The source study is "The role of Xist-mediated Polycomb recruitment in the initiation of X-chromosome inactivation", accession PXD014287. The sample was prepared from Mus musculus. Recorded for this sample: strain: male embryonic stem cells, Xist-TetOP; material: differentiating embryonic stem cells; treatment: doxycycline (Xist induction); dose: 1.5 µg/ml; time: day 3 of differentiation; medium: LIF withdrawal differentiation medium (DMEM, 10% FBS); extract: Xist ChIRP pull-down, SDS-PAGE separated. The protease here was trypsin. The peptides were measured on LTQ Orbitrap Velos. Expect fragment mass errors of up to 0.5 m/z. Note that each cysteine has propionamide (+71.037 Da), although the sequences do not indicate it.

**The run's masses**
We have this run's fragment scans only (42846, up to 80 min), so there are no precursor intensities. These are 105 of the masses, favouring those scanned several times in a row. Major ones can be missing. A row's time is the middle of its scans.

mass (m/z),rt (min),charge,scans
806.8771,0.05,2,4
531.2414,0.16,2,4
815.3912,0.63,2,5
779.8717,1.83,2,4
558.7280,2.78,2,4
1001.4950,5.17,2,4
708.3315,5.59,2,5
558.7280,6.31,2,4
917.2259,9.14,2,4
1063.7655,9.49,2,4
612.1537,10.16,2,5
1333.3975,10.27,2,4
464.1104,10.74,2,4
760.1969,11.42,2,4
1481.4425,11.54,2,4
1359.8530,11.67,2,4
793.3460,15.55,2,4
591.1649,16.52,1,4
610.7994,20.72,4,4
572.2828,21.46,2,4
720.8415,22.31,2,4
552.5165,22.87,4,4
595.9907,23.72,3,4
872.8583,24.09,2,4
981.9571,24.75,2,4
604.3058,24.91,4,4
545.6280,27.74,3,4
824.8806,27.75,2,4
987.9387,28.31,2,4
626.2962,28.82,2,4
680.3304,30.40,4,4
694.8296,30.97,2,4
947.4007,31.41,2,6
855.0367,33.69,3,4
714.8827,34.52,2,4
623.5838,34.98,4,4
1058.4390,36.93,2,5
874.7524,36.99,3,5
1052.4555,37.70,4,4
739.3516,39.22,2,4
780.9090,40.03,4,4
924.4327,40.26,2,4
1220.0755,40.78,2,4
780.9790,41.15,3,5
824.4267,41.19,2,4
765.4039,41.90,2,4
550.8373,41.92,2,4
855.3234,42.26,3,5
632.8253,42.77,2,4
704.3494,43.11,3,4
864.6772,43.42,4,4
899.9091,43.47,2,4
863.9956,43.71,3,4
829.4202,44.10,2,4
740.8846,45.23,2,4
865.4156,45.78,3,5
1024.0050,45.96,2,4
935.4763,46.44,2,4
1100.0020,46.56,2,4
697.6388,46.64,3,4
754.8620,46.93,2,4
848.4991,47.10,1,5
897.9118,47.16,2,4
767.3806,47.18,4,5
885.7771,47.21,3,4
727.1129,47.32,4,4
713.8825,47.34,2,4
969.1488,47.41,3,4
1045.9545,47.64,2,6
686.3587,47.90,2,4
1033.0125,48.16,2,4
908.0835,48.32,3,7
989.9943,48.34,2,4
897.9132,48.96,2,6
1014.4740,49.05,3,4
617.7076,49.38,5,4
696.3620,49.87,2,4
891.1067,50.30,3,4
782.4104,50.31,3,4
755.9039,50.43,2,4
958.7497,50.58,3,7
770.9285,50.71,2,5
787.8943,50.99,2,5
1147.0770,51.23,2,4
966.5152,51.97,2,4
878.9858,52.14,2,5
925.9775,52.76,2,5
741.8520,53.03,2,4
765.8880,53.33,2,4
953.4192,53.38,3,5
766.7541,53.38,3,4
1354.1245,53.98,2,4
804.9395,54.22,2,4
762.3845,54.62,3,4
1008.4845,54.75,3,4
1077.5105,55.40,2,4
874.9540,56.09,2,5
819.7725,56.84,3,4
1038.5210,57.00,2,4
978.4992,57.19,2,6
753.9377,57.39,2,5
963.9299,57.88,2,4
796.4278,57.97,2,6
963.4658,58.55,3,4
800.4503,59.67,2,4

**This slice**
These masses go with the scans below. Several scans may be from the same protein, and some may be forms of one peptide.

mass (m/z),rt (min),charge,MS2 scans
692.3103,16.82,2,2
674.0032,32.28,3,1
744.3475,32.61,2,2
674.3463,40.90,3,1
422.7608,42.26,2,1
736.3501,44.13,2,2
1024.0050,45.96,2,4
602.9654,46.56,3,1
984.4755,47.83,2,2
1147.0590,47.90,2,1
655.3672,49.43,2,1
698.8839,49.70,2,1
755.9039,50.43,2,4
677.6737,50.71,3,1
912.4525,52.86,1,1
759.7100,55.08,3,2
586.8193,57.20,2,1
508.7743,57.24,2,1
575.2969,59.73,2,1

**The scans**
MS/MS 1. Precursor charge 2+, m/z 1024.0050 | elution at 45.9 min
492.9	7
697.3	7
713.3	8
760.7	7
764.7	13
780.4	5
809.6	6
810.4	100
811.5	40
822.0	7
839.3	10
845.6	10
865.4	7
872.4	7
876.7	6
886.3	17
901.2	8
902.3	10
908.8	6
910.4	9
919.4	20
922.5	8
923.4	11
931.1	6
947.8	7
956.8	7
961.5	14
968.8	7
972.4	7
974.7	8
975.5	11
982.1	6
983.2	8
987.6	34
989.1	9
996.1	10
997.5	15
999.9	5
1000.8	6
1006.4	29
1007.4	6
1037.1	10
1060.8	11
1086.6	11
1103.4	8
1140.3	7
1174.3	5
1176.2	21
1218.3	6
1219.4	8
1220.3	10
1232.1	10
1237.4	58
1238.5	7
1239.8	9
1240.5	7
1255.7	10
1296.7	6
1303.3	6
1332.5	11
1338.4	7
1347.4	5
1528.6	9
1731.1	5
What each peak is:
m/z 713.3: y6
m/z 810.4: y7
m/z 923.4: y8
m/z 1086.6: y9
m/z 1332.5: y11
m/z 1528.6: y13
m/z 764.7: y13++
m/z 872.4: y15++
m/z 961.5: b8
m/z 1237.4: b10
m/z 697.3: b6-H2O
m/z 1219.4: b10-H2O
m/z 1220.3: b10-NH3
m/z 811.5: y7 isotope
m/z 1238.5: b10 isotope
Peptide candidates:
1. ECSQPVM[Oxidation]VYIPPQAELR	probable

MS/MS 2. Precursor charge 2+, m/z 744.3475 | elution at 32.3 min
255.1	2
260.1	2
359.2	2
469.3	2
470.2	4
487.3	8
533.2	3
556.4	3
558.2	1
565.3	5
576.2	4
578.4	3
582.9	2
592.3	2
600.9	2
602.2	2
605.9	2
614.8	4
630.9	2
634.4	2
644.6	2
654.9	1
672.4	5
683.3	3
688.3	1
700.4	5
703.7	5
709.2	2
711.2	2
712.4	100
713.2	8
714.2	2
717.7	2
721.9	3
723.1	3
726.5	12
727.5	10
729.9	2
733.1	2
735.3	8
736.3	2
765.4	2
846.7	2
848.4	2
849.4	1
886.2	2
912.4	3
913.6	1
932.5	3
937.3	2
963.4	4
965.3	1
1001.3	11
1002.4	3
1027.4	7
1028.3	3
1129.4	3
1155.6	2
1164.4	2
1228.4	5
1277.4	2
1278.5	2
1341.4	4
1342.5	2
What each peak is:
m/z 359.2: y3
m/z 487.3: y4
m/z 765.4: y6
m/z 912.4: y7
m/z 1027.4: y8
m/z 1155.6: y9
m/z 578.4: y9++
m/z 672.4: y11++
m/z 576.2: b6
m/z 886.2: b8
m/z 1001.3: b9
m/z 1129.4: b10
m/z 1228.4: b11
m/z 1341.4: b12
m/z 470.2: y4-NH3
m/z 735.3: prec-H2O++
m/z 913.6: y7 isotope
m/z 1002.4: b9 isotope
m/z 1028.3: y8 isotope
m/z 1342.5: b12 isotope
Peptide candidates:
1. SGGMKDM[Oxidation]YDQVLK	secure

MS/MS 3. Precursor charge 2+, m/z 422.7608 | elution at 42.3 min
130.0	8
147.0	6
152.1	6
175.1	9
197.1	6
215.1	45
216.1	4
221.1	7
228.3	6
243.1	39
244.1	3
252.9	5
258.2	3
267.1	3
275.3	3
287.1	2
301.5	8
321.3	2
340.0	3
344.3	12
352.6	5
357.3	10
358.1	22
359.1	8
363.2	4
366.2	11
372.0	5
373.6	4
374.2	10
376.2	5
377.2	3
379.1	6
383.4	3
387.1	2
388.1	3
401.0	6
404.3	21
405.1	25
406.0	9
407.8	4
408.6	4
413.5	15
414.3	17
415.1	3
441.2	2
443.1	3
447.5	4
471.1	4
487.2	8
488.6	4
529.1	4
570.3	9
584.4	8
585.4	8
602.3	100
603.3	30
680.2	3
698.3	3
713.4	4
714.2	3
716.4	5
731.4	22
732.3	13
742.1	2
What each peak is:
m/z 147.0: y1
m/z 374.2: y3
m/z 487.2: y4
m/z 602.3: y5
m/z 731.4: y6
m/z 366.2: y6++
m/z 243.1: b2
m/z 358.1: b3
m/z 471.1: b4
m/z 570.3: b5
m/z 698.3: b6
m/z 130.0: y1-NH3
m/z 258.2: y2-NH3
m/z 584.4: y5-H2O
m/z 713.4: y6-H2O
m/z 340.0: b3-H2O
m/z 215.1: a2
m/z 357.3: y3-NH3 or y6-H2O++
m/z 603.3: y5 isotope
m/z 732.3: y6 isotope
Peptide candidates:
1. LEDLVKK	secure

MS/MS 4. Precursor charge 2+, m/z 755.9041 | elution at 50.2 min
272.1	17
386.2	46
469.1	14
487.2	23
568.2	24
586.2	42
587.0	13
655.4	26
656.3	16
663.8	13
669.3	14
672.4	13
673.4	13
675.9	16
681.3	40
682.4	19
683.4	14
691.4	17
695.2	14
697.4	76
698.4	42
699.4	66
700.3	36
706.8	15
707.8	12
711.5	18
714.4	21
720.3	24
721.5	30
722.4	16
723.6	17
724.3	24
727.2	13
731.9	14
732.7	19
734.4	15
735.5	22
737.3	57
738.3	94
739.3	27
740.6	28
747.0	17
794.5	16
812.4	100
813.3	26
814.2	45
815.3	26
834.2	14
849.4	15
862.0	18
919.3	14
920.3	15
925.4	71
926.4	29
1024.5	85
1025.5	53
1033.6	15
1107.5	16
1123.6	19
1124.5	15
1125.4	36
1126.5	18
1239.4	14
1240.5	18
What each peak is:
m/z 272.1: y2
m/z 386.2: y3
m/z 697.4: y6
m/z 812.4: y7
m/z 925.4: y8
m/z 1024.5: y9
m/z 1123.6: y10
m/z 655.4: y11++
m/z 487.2: b5
m/z 586.2: b6
m/z 699.4: b7
m/z 814.2: b8
m/z 1125.4: b11
m/z 469.1: b5-H2O
m/z 568.2: b6-H2O
m/z 681.3: b7-H2O
m/z 1107.5: b11-H2O
m/z 747.0: prec-H2O++
m/z 682.4: b7-H2O isotope
m/z 698.4: y6 isotope
m/z 700.3: b7 isotope
m/z 813.3: y7 isotope
m/z 815.3: b8 isotope
m/z 926.4: y8 isotope
m/z 1025.5: y9 isotope
m/z 1124.5: y10 isotope
m/z 1126.5: b11 isotope
Peptide candidates:
1. GGSWVVIDPTINPR	secure

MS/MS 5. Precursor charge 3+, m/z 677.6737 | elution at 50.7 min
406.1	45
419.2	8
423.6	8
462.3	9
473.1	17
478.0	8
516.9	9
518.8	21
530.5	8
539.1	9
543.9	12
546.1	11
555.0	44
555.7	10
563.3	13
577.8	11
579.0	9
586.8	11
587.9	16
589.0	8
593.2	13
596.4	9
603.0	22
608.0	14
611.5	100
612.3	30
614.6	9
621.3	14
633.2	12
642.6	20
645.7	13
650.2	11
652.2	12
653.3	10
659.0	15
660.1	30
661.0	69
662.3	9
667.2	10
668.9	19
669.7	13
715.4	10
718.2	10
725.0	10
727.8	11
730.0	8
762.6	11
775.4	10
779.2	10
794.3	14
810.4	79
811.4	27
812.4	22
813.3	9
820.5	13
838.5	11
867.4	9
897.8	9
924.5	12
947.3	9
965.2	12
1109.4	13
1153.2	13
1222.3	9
What each peak is:
m/z 810.4: y7
m/z 406.1: y7++
m/z 462.3: y8++
m/z 543.9: y9++
m/z 659.0: y11++
m/z 715.4: b6
m/z 555.0: b9++
m/z 611.5: b10++
m/z 660.1: b11++
m/z 811.4: y7 isotope
Peptide candidates:
1. ECSQPVMVYIPPQAELR	probable

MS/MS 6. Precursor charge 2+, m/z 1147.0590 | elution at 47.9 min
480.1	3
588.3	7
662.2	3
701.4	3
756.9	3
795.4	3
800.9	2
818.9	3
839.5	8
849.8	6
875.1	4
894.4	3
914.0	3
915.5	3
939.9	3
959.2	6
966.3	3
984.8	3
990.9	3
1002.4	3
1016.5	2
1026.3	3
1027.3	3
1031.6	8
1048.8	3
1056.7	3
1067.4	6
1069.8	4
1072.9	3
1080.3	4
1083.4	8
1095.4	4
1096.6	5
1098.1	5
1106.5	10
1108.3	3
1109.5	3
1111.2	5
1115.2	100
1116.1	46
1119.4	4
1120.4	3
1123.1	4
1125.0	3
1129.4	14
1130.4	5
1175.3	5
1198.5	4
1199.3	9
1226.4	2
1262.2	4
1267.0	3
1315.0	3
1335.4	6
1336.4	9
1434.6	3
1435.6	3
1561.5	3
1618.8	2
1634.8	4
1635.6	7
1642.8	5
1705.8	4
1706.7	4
What each peak is:
m/z 588.3: y5
m/z 701.4: y6
m/z 966.3: y8
m/z 1067.4: y9
m/z 1434.6: y12
m/z 1634.8: y14
m/z 1095.4: b10
m/z 1226.4: b11
m/z 1705.8: b15
m/z 1435.6: y12 isotope
m/z 1706.7: b15 isotope
Peptide candidates:
1. PEVAM[Oxidation]DSIVHMTQHISPTQR	probable

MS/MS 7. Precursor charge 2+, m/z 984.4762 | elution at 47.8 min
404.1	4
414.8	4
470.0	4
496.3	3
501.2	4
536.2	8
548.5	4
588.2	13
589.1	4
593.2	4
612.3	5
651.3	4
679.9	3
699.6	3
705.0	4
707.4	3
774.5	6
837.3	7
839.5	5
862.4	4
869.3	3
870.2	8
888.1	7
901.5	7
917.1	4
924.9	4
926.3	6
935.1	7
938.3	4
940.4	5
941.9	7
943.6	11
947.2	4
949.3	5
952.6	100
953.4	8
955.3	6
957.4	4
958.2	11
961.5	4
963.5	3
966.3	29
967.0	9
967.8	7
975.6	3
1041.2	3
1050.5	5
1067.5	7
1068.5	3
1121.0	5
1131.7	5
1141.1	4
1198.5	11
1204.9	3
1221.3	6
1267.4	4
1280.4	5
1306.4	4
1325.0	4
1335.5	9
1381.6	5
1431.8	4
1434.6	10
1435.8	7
Compared with scan 6, the neutral mass is about 325.17 Da lighter. Shared peaks include scan 6's y5, y8, y9 and y12. Shifted by that mass: scan 6's b11 to 901.5 (b8 here).
What each peak is:
m/z 404.1: y3
m/z 501.2: y4
m/z 588.2: y5
m/z 966.3: y8
m/z 1067.5: y9
m/z 1198.5: y10
m/z 1335.5: y11
m/z 1434.6: y12
m/z 901.5: b8
m/z 1267.4: b11
m/z 1050.5: y9-NH3
m/z 589.1: y5 isotope
m/z 1068.5: y9 isotope
m/z 1435.8: y12 isotope
Peptide candidates:
1. AM[Oxidation]DSIVHMTQHISPTQR	secure

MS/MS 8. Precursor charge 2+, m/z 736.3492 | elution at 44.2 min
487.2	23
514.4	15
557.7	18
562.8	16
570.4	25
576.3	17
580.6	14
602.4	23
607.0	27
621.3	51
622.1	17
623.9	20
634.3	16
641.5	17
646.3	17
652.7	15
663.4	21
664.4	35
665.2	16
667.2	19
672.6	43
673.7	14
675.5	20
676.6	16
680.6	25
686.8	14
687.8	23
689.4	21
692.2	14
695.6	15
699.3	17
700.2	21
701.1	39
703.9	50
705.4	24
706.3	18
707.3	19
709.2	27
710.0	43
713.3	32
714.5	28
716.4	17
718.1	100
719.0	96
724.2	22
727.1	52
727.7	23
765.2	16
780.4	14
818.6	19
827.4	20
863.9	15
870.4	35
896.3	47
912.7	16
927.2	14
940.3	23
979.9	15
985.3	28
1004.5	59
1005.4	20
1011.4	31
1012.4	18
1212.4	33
Compared with scan 2, this peptide measures about 16.00 Da lighter. Shared peaks include that scan's b6, y4 and y6. Moved by the same mass: that scan's b8 to 870.4, b9 to 985.3, b11 to 1212.4, y7 to 896.3, y8 to 1011.4.
What each peak is:
m/z 487.2: y4
m/z 602.4: y5
m/z 765.2: y6
m/z 896.3: y7
m/z 1011.4: y8
m/z 570.4: y9++
m/z 664.4: y11++
m/z 576.3: b6
m/z 707.3: b7
m/z 870.4: b8
m/z 985.3: b9
m/z 1212.4: b11
m/z 727.1: prec-H2O++
m/z 1012.4: y8 isotope
Peptide candidates:
1. SGGMKDMYDQVLK	secure

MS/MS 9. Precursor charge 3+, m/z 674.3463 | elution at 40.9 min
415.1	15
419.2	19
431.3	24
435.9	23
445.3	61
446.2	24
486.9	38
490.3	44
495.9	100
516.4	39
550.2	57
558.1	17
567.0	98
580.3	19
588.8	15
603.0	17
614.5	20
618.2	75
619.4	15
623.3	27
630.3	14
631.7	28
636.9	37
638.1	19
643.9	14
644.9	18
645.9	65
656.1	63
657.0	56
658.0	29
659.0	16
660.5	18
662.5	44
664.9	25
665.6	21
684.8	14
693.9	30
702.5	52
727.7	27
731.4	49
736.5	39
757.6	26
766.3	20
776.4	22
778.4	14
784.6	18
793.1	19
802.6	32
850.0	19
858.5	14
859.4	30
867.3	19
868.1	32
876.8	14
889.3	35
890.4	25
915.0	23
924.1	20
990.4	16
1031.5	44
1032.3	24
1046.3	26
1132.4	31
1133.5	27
What each peak is:
m/z 419.2: y3
m/z 490.3: y4
m/z 618.2: y5
m/z 731.4: y6
m/z 859.4: y7
m/z 1031.5: y9
m/z 516.4: y9++
m/z 1132.4: y10
m/z 567.0: y10++
m/z 623.3: y11++
m/z 736.5: y13++
m/z 550.2: b5
m/z 776.4: b7
m/z 889.3: b8
m/z 445.3: b8++
m/z 990.4: b9
m/z 495.9: b9++
m/z 645.9: b12++
m/z 702.5: b13++
m/z 766.3: b14++
m/z 867.3: b16++
m/z 924.1: b17++
m/z 858.5: b16-H2O++
m/z 915.0: b17-H2O++
m/z 636.9: y17+++ or b12-H2O++
m/z 619.4: y5 isotope
m/z 890.4: b8 isotope
m/z 1032.3: y9 isotope
m/z 1133.5: y10 isotope
Peptide candidates:
1. IHNANPELTDGQIQAMLR	secure

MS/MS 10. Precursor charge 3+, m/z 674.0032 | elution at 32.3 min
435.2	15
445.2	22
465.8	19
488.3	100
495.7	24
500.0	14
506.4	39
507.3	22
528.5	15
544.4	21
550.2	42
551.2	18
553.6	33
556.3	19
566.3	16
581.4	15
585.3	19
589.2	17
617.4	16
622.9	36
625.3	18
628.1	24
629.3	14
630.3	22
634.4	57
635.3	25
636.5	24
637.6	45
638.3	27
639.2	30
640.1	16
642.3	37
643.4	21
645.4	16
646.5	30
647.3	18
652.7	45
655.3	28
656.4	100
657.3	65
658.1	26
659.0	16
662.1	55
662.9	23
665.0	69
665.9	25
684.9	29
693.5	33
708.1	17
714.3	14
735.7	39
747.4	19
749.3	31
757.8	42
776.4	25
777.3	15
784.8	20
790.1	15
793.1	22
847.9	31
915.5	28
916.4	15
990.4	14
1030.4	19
Relative to scan 9, this peptide measures about 1.03 Da lighter. Shared peaks include scan 9's b5, b7, b9, b9++ and y11++.
What each peak is:
m/z 435.2: y3
m/z 506.4: y4
m/z 634.4: y5
m/z 747.4: y6
m/z 915.5: y8
m/z 566.3: y10++
m/z 622.9: y11++
m/z 735.7: y13++
m/z 793.1: y14++
m/z 550.2: b5
m/z 776.4: b7
m/z 990.4: b9
m/z 495.7: b9++
m/z 553.6: b10++
m/z 637.6: b12++
m/z 757.8: b14++
m/z 488.3: y4-H2O
m/z 617.4: y5-NH3
m/z 551.2: b5 isotope
m/z 635.3: y5 isotope
m/z 777.3: b7 isotope
m/z 916.4: y8 isotope
Peptide candidates:
1. IHNANPELTDGQ[Ammonia-loss]IQAM[Oxidation]LR	favoured

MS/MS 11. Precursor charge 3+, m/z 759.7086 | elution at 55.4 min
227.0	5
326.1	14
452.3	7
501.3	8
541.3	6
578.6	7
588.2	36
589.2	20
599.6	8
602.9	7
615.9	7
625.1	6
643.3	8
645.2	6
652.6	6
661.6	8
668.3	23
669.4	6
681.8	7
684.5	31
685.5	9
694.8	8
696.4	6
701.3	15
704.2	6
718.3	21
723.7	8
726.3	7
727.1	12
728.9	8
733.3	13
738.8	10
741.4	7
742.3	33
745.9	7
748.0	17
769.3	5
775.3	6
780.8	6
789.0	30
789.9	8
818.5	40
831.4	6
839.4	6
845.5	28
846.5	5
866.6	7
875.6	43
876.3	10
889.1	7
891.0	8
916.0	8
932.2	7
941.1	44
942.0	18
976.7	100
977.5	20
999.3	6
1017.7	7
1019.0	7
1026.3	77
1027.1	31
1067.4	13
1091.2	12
Compared with scan 6, this peptide measures about 16.00 Da lighter. Shared peaks include that scan's y5, y6 and y9.
What each peak is:
m/z 501.3: y4
m/z 588.2: y5
m/z 701.3: y6
m/z 1067.4: y9
m/z 668.3: y11++
m/z 718.3: y12++
m/z 875.6: y15++
m/z 941.1: y16++
m/z 976.7: y17++
m/z 1026.3: y18++
m/z 684.5: y18+++
m/z 227.0: b2
m/z 326.1: b3
m/z 643.3: b6
m/z 789.0: b14++
m/z 845.5: b15++
m/z 889.1: b16++
Peptide candidates:
1. PEVAMDSIVHMTQHISPTQR	secure

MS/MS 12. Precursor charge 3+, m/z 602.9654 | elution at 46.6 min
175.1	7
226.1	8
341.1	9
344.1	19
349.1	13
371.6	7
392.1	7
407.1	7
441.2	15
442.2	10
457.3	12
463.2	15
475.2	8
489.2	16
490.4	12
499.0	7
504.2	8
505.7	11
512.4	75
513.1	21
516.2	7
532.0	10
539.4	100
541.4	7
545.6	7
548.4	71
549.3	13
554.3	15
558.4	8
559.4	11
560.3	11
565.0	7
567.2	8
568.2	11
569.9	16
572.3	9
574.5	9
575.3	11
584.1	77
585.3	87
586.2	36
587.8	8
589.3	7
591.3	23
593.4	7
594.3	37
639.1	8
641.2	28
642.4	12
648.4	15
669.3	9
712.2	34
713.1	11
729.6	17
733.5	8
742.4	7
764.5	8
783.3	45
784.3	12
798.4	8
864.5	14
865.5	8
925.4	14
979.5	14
What each peak is:
m/z 175.1: y1
m/z 349.1: y2
m/z 641.2: y4
m/z 712.2: y5
m/z 783.3: y6
m/z 392.1: y6++
m/z 505.7: y8++
m/z 569.9: y9++
m/z 669.3: b6
m/z 925.4: b8
m/z 463.2: b8++
m/z 548.4: b10++
m/z 584.1: b11++
m/z 648.4: b12++
m/z 226.1: b2-NH3
m/z 539.4: b10-H2O++
m/z 512.4: b9++ or y3
m/z 642.4: y4 isotope
m/z 713.1: y5 isotope
m/z 784.3: y6 isotope
Peptide candidates:
1. ELAQQVQQVAAEYCR	secure

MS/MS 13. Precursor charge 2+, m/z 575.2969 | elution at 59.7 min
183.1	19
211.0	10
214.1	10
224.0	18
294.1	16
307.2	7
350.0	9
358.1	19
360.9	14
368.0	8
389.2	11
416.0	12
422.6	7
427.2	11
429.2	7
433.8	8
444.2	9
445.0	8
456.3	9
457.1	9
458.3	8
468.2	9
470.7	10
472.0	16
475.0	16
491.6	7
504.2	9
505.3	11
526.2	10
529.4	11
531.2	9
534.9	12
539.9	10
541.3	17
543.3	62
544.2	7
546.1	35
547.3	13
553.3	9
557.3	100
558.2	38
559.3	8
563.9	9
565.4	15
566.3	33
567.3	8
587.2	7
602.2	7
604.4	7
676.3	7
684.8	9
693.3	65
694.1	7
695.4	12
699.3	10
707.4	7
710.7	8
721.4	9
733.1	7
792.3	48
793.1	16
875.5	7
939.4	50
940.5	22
What each peak is:
m/z 360.9: y2
m/z 475.0: y3
m/z 546.1: y4
m/z 693.3: y5
m/z 792.3: y6
m/z 939.4: y7
m/z 211.0: b2
m/z 358.1: b3
m/z 604.4: b5
m/z 676.3: y5-NH3
m/z 587.2: b5-NH3
m/z 183.1: a2
m/z 429.2: a4
m/z 566.3: prec-H2O++
m/z 547.3: y4 isotope
m/z 694.1: y5 isotope
m/z 793.1: y6 isotope
m/z 940.5: y7 isotope
Peptide candidates:
1. PLM[Oxidation]VFANWR	secure

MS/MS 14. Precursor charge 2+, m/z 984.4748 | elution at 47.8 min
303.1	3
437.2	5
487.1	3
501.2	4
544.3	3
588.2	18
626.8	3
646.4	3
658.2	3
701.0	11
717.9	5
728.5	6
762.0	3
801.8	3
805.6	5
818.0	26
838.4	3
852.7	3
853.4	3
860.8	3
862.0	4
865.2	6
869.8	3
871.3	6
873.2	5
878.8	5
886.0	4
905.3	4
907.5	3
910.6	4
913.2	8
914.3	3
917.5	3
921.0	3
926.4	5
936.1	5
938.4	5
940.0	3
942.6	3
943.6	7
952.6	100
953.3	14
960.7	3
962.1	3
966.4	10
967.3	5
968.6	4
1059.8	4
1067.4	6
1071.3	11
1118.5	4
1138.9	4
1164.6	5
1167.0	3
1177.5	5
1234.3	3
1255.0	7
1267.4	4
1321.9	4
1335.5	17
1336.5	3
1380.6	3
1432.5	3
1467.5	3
The same precursor as scan 7 and at about the same time. Shared peaks include that scan's b11, y4, y5, y8, y9 and y11.
What each peak is:
m/z 303.1: y2
m/z 501.2: y4
m/z 588.2: y5
m/z 838.4: y7
m/z 966.4: y8
m/z 1067.4: y9
m/z 1335.5: y11
m/z 717.9: y12++
m/z 818.0: y14++
m/z 1267.4: b11
m/z 1380.6: b12
m/z 1467.5: b13
m/z 967.3: y8 isotope
m/z 1336.5: y11 isotope
Peptide candidates:
1. AM[Oxidation]DSIVHMTQHISPTQR	secure

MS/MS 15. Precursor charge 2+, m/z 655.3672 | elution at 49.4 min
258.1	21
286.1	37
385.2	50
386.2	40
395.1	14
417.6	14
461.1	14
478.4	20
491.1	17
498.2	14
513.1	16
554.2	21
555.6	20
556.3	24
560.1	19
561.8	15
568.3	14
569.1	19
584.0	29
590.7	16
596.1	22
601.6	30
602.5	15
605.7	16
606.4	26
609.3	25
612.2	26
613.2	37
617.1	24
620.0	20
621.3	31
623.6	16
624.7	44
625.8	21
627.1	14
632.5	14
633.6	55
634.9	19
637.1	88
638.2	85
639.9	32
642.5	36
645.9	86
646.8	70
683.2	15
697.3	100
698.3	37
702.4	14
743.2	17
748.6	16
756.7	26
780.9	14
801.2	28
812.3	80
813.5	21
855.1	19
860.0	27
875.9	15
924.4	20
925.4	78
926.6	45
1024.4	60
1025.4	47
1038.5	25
Compared with scan 4, this peptide measures about 201.07 Da lighter. Recurring here: scan 4's y6, y7, y8 and y9. Moved by the same mass: scan 4's b5 to 286.1 (b2 here), b6 to 385.2 (b3 here), b7 to 498.2 (b4 here), b8 to 613.2 (b5 here), b11 to 924.4 (b8 here).
What each peak is:
m/z 697.3: y6
m/z 812.3: y7
m/z 925.4: y8
m/z 1024.4: y9
m/z 286.1: b2
m/z 385.2: b3
m/z 498.2: b4
m/z 613.2: b5
m/z 924.4: b8
m/z 1038.5: b9
m/z 258.1: a2
m/z 698.3: y6 isotope
m/z 813.5: y7 isotope
m/z 926.6: y8 isotope
m/z 1025.4: y9 isotope
Peptide candidates:
1. WVVIDPTINPR	secure

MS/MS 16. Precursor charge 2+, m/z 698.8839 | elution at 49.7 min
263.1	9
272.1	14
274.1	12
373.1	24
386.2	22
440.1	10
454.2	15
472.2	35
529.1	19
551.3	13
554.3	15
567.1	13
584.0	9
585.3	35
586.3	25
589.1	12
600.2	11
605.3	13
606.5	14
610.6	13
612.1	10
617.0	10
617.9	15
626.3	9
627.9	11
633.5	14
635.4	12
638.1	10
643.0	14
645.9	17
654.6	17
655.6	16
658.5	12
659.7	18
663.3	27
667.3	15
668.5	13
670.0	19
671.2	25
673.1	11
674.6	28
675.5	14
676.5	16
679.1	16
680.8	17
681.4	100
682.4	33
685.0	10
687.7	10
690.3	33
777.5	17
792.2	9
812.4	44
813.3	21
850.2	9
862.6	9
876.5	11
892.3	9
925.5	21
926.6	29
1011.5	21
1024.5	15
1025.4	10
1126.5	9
Against scan 15, the neutral mass is about 87.03 Da heavier. Recurring here: scan 15's y7, y8 and y9. Moved by the same mass: that scan's b2 to 373.1 (b3 here), b3 to 472.2 (b4 here), b4 to 585.3 (b5 here), b8 to 1011.5 (b9 here).
What each peak is:
m/z 272.1: y2
m/z 386.2: y3
m/z 600.2: y5
m/z 812.4: y7
m/z 925.5: y8
m/z 1024.5: y9
m/z 274.1: b2
m/z 373.1: b3
m/z 472.2: b4
m/z 585.3: b5
m/z 1011.5: b9
m/z 454.2: b4-H2O
m/z 690.3: prec-H2O++
m/z 813.3: y7 isotope
m/z 1025.4: y9 isotope
Peptide candidates:
1. SWVVIDPTINPR	secure

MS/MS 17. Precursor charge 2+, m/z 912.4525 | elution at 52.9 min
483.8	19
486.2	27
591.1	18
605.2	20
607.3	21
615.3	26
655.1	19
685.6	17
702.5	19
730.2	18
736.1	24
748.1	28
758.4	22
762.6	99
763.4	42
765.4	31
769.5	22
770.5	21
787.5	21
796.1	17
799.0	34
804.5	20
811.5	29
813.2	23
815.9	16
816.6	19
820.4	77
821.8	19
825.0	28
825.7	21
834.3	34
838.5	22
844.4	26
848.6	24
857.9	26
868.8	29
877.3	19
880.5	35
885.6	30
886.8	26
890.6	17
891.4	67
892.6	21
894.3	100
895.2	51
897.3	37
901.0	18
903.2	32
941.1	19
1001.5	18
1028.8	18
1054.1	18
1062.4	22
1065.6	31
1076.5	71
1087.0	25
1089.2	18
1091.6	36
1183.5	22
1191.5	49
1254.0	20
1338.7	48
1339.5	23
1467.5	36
What each peak is:
m/z 891.4: y8
m/z 1076.5: y10
m/z 1191.5: y11
m/z 1338.7: y12
m/z 763.4: y13++
m/z 820.4: y14++
m/z 486.2: b4
m/z 748.1: b6
m/z 1062.4: b9
m/z 1467.5: b13
m/z 1001.5: y9-H2O
m/z 730.2: b6-H2O
m/z 605.2: a5 or b10++
m/z 615.3: y6 or b5-H2O
m/z 903.2: prec-H2O++
m/z 892.6: y8 isotope
m/z 1339.5: y12 isotope
Peptide candidates:
1. AIDWFDGKEFSGNPIK	secure

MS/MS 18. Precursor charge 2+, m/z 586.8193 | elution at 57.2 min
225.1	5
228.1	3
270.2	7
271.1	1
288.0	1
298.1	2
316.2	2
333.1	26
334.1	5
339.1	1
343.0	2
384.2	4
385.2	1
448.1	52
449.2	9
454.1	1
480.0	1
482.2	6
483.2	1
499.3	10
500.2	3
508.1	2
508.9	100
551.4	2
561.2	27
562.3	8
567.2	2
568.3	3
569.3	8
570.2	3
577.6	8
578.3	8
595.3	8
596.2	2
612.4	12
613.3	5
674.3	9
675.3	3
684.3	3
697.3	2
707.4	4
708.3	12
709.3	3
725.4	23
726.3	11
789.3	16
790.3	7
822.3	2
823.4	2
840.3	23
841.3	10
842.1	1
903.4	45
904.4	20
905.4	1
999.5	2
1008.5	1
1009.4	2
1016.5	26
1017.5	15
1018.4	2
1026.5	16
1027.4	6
What each peak is:
m/z 333.1: y2
m/z 448.1: y3
m/z 561.2: y4
m/z 674.3: y5
m/z 789.3: y6
m/z 903.4: y7
m/z 1016.5: y8
m/z 508.9: y8++
m/z 270.2: b3
m/z 384.2: b4
m/z 499.3: b5
m/z 612.4: b6
m/z 725.4: b7
m/z 840.3: b8
m/z 1026.5: b9
m/z 999.5: y8-NH3
m/z 482.2: b5-NH3
m/z 595.3: b6-NH3
m/z 707.4: b7-H2O
m/z 708.3: b7-NH3
m/z 822.3: b8-H2O
m/z 823.4: b8-NH3
m/z 1008.5: b9-H2O
m/z 1009.4: b9-NH3
m/z 385.2: b4 isotope
m/z 449.2: y3 isotope
m/z 483.2: b5-NH3 isotope
m/z 500.2: b5 isotope
m/z 562.3: y4 isotope
m/z 596.2: b6-NH3 isotope
m/z 613.3: b6 isotope
m/z 675.3: y5 isotope
m/z 709.3: b7-NH3 isotope
m/z 726.3: b7 isotope
m/z 790.3: y6 isotope
m/z 841.3: b8 isotope
m/z 904.4: y7 isotope
m/z 1017.5: y8 isotope
m/z 1027.4: b9 isotope
Peptide candidates:
1. GVINDILDWK	secure

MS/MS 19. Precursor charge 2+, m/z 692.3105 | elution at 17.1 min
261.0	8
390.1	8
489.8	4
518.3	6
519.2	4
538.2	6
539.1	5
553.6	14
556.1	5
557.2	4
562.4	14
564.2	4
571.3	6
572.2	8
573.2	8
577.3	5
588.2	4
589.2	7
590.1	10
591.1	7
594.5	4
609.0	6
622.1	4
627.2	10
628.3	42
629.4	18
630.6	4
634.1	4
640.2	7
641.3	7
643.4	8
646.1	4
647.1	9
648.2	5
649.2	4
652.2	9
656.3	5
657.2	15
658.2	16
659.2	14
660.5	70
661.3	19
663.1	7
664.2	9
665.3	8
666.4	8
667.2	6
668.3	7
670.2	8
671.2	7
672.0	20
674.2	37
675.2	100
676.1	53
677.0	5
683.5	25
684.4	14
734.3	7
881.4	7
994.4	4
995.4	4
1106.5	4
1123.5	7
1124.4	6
What each peak is:
m/z 518.3: y4
m/z 647.1: y5
m/z 734.3: y6
m/z 881.4: y7
m/z 627.2: y10++
m/z 261.0: b2 or y2
m/z 562.4: y9++ or b9++
m/z 683.5: prec-H2O++
Peptide candidates:
1. MEEIM[Oxidation]SEKENK	probable

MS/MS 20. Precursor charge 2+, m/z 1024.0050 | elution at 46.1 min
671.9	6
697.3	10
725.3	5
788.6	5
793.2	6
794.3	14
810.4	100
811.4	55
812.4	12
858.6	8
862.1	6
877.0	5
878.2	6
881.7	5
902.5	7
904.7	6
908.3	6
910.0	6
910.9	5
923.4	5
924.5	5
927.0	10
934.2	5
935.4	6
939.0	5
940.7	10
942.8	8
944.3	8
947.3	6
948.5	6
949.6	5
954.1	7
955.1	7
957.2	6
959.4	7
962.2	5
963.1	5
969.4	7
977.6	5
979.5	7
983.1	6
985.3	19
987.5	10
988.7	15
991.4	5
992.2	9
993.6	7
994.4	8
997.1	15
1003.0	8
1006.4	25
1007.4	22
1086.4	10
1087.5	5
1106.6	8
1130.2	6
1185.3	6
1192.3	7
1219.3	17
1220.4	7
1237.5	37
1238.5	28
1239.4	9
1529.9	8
Same precursor as scan 1 and at about the same time. Shared peaks include scan 1's b10, y7, y8 and y9.
What each peak is:
m/z 810.4: y7
m/z 923.4: y8
m/z 1086.4: y9
m/z 1237.5: b10
m/z 697.3: b6-H2O
m/z 944.3: b8-NH3
m/z 1106.6: b9-H2O
m/z 1219.3: b10-H2O
m/z 811.4: y7 isotope
m/z 1087.5: y9 isotope
m/z 1238.5: b10 isotope
Peptide candidates:
1. ECSQPVM[Oxidation]VYIPPQAELR	probable

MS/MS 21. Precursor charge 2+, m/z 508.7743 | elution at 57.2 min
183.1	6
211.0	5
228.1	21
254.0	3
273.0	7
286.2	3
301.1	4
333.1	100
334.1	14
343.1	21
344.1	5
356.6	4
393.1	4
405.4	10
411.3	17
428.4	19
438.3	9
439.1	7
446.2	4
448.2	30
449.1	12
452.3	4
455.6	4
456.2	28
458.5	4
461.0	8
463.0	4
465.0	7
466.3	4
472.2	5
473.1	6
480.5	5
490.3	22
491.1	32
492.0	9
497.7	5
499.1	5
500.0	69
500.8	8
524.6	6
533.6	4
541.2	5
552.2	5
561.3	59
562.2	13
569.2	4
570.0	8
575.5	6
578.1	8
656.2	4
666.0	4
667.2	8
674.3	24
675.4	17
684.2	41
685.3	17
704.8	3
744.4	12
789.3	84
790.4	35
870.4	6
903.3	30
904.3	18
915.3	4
Against scan 18, the neutral mass is about 156.09 Da lighter. Recurring here: that scan's y2, y3, y4, y5, y6 and y7. Moved by the same mass: that scan's b4 to 228.1 (b2 here), b5 to 343.1 (b3 here), b6 to 456.2 (b4 here), b7 to 569.2 (b5 here), b8 to 684.2 (b6 here).
What each peak is:
m/z 333.1: y2
m/z 448.2: y3
m/z 561.3: y4
m/z 674.3: y5
m/z 789.3: y6
m/z 903.3: y7
m/z 452.3: y7++
m/z 228.1: b2
m/z 343.1: b3
m/z 456.2: b4
m/z 569.2: b5
m/z 684.2: b6
m/z 870.4: b7
m/z 211.0: b2-NH3
m/z 552.2: b5-NH3
m/z 667.2: b6-NH3
m/z 500.0: prec-H2O++
m/z 449.1: y3 isotope
m/z 562.2: y4 isotope
m/z 685.3: b6 isotope
m/z 790.4: y6 isotope
m/z 904.3: y7 isotope
Peptide candidates:
1. INDILDWK	secure

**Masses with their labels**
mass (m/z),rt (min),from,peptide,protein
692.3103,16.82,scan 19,MEEIM[Oxidation]SEKENK,Ddx5
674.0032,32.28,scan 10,IHNANPELTDGQ[Ammonia-loss]IQAM[Oxidation]LR (uncertain),"Acaca, if the peptide is right"
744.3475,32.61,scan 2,SGGMKDM[Oxidation]YDQVLK,Acaca
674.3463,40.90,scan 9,IHNANPELTDGQIQAMLR,Acaca
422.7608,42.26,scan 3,LEDLVKK,Acaca (or a close relative)
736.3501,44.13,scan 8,SGGMKDMYDQVLK,Acaca
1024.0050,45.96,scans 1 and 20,ECSQPVM[Oxidation]VYIPPQAELR,Acaca
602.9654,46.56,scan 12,ELAQQVQQVAAEYCR,Ddx5
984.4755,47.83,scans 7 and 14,AM[Oxidation]DSIVHMTQHISPTQR,Acaca
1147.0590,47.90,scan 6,PEVAM[Oxidation]DSIVHMTQHISPTQR,Acaca
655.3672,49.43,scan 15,WVVIDPTINPR,Acaca
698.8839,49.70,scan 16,SWVVIDPTINPR,Acaca
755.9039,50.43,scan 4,GGSWVVIDPTINPR,Acaca
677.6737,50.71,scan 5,ECSQPVMVYIPPQAELR,Acaca
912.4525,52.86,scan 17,AIDWFDGKEFSGNPIK,Fus
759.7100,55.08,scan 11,PEVAMDSIVHMTQHISPTQR,Acaca
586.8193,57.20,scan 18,GVINDILDWK,Acaca
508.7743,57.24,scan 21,INDILDWK,Acaca
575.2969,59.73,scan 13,PLM[Oxidation]VFANWR,Acaca

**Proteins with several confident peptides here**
- Scans 1, 2, 3, 4, 5, 6, 7, 8, 9, 11, 13, 14, 15, 16, 18, 20 and 21: 12 peptides of Acetyl-CoA carboxylase 1 (Acaca, Q5SWU9). These scans cover residues 2038-2046, 2049-2061, 2072-2102, 2199-2208, 2223-2229, 2231-2248 and 2311-2330 of its 2345 residues. 1 of the peptides could also come from a close relative. Scan 10 may belong here too.
- Scans 12 and 19: 2 peptides of Probable ATP-dependent RNA helicase DDX5 (Ddx5, Q61656). These scans cover residues 178-192 and 333-343 of its 614 residues.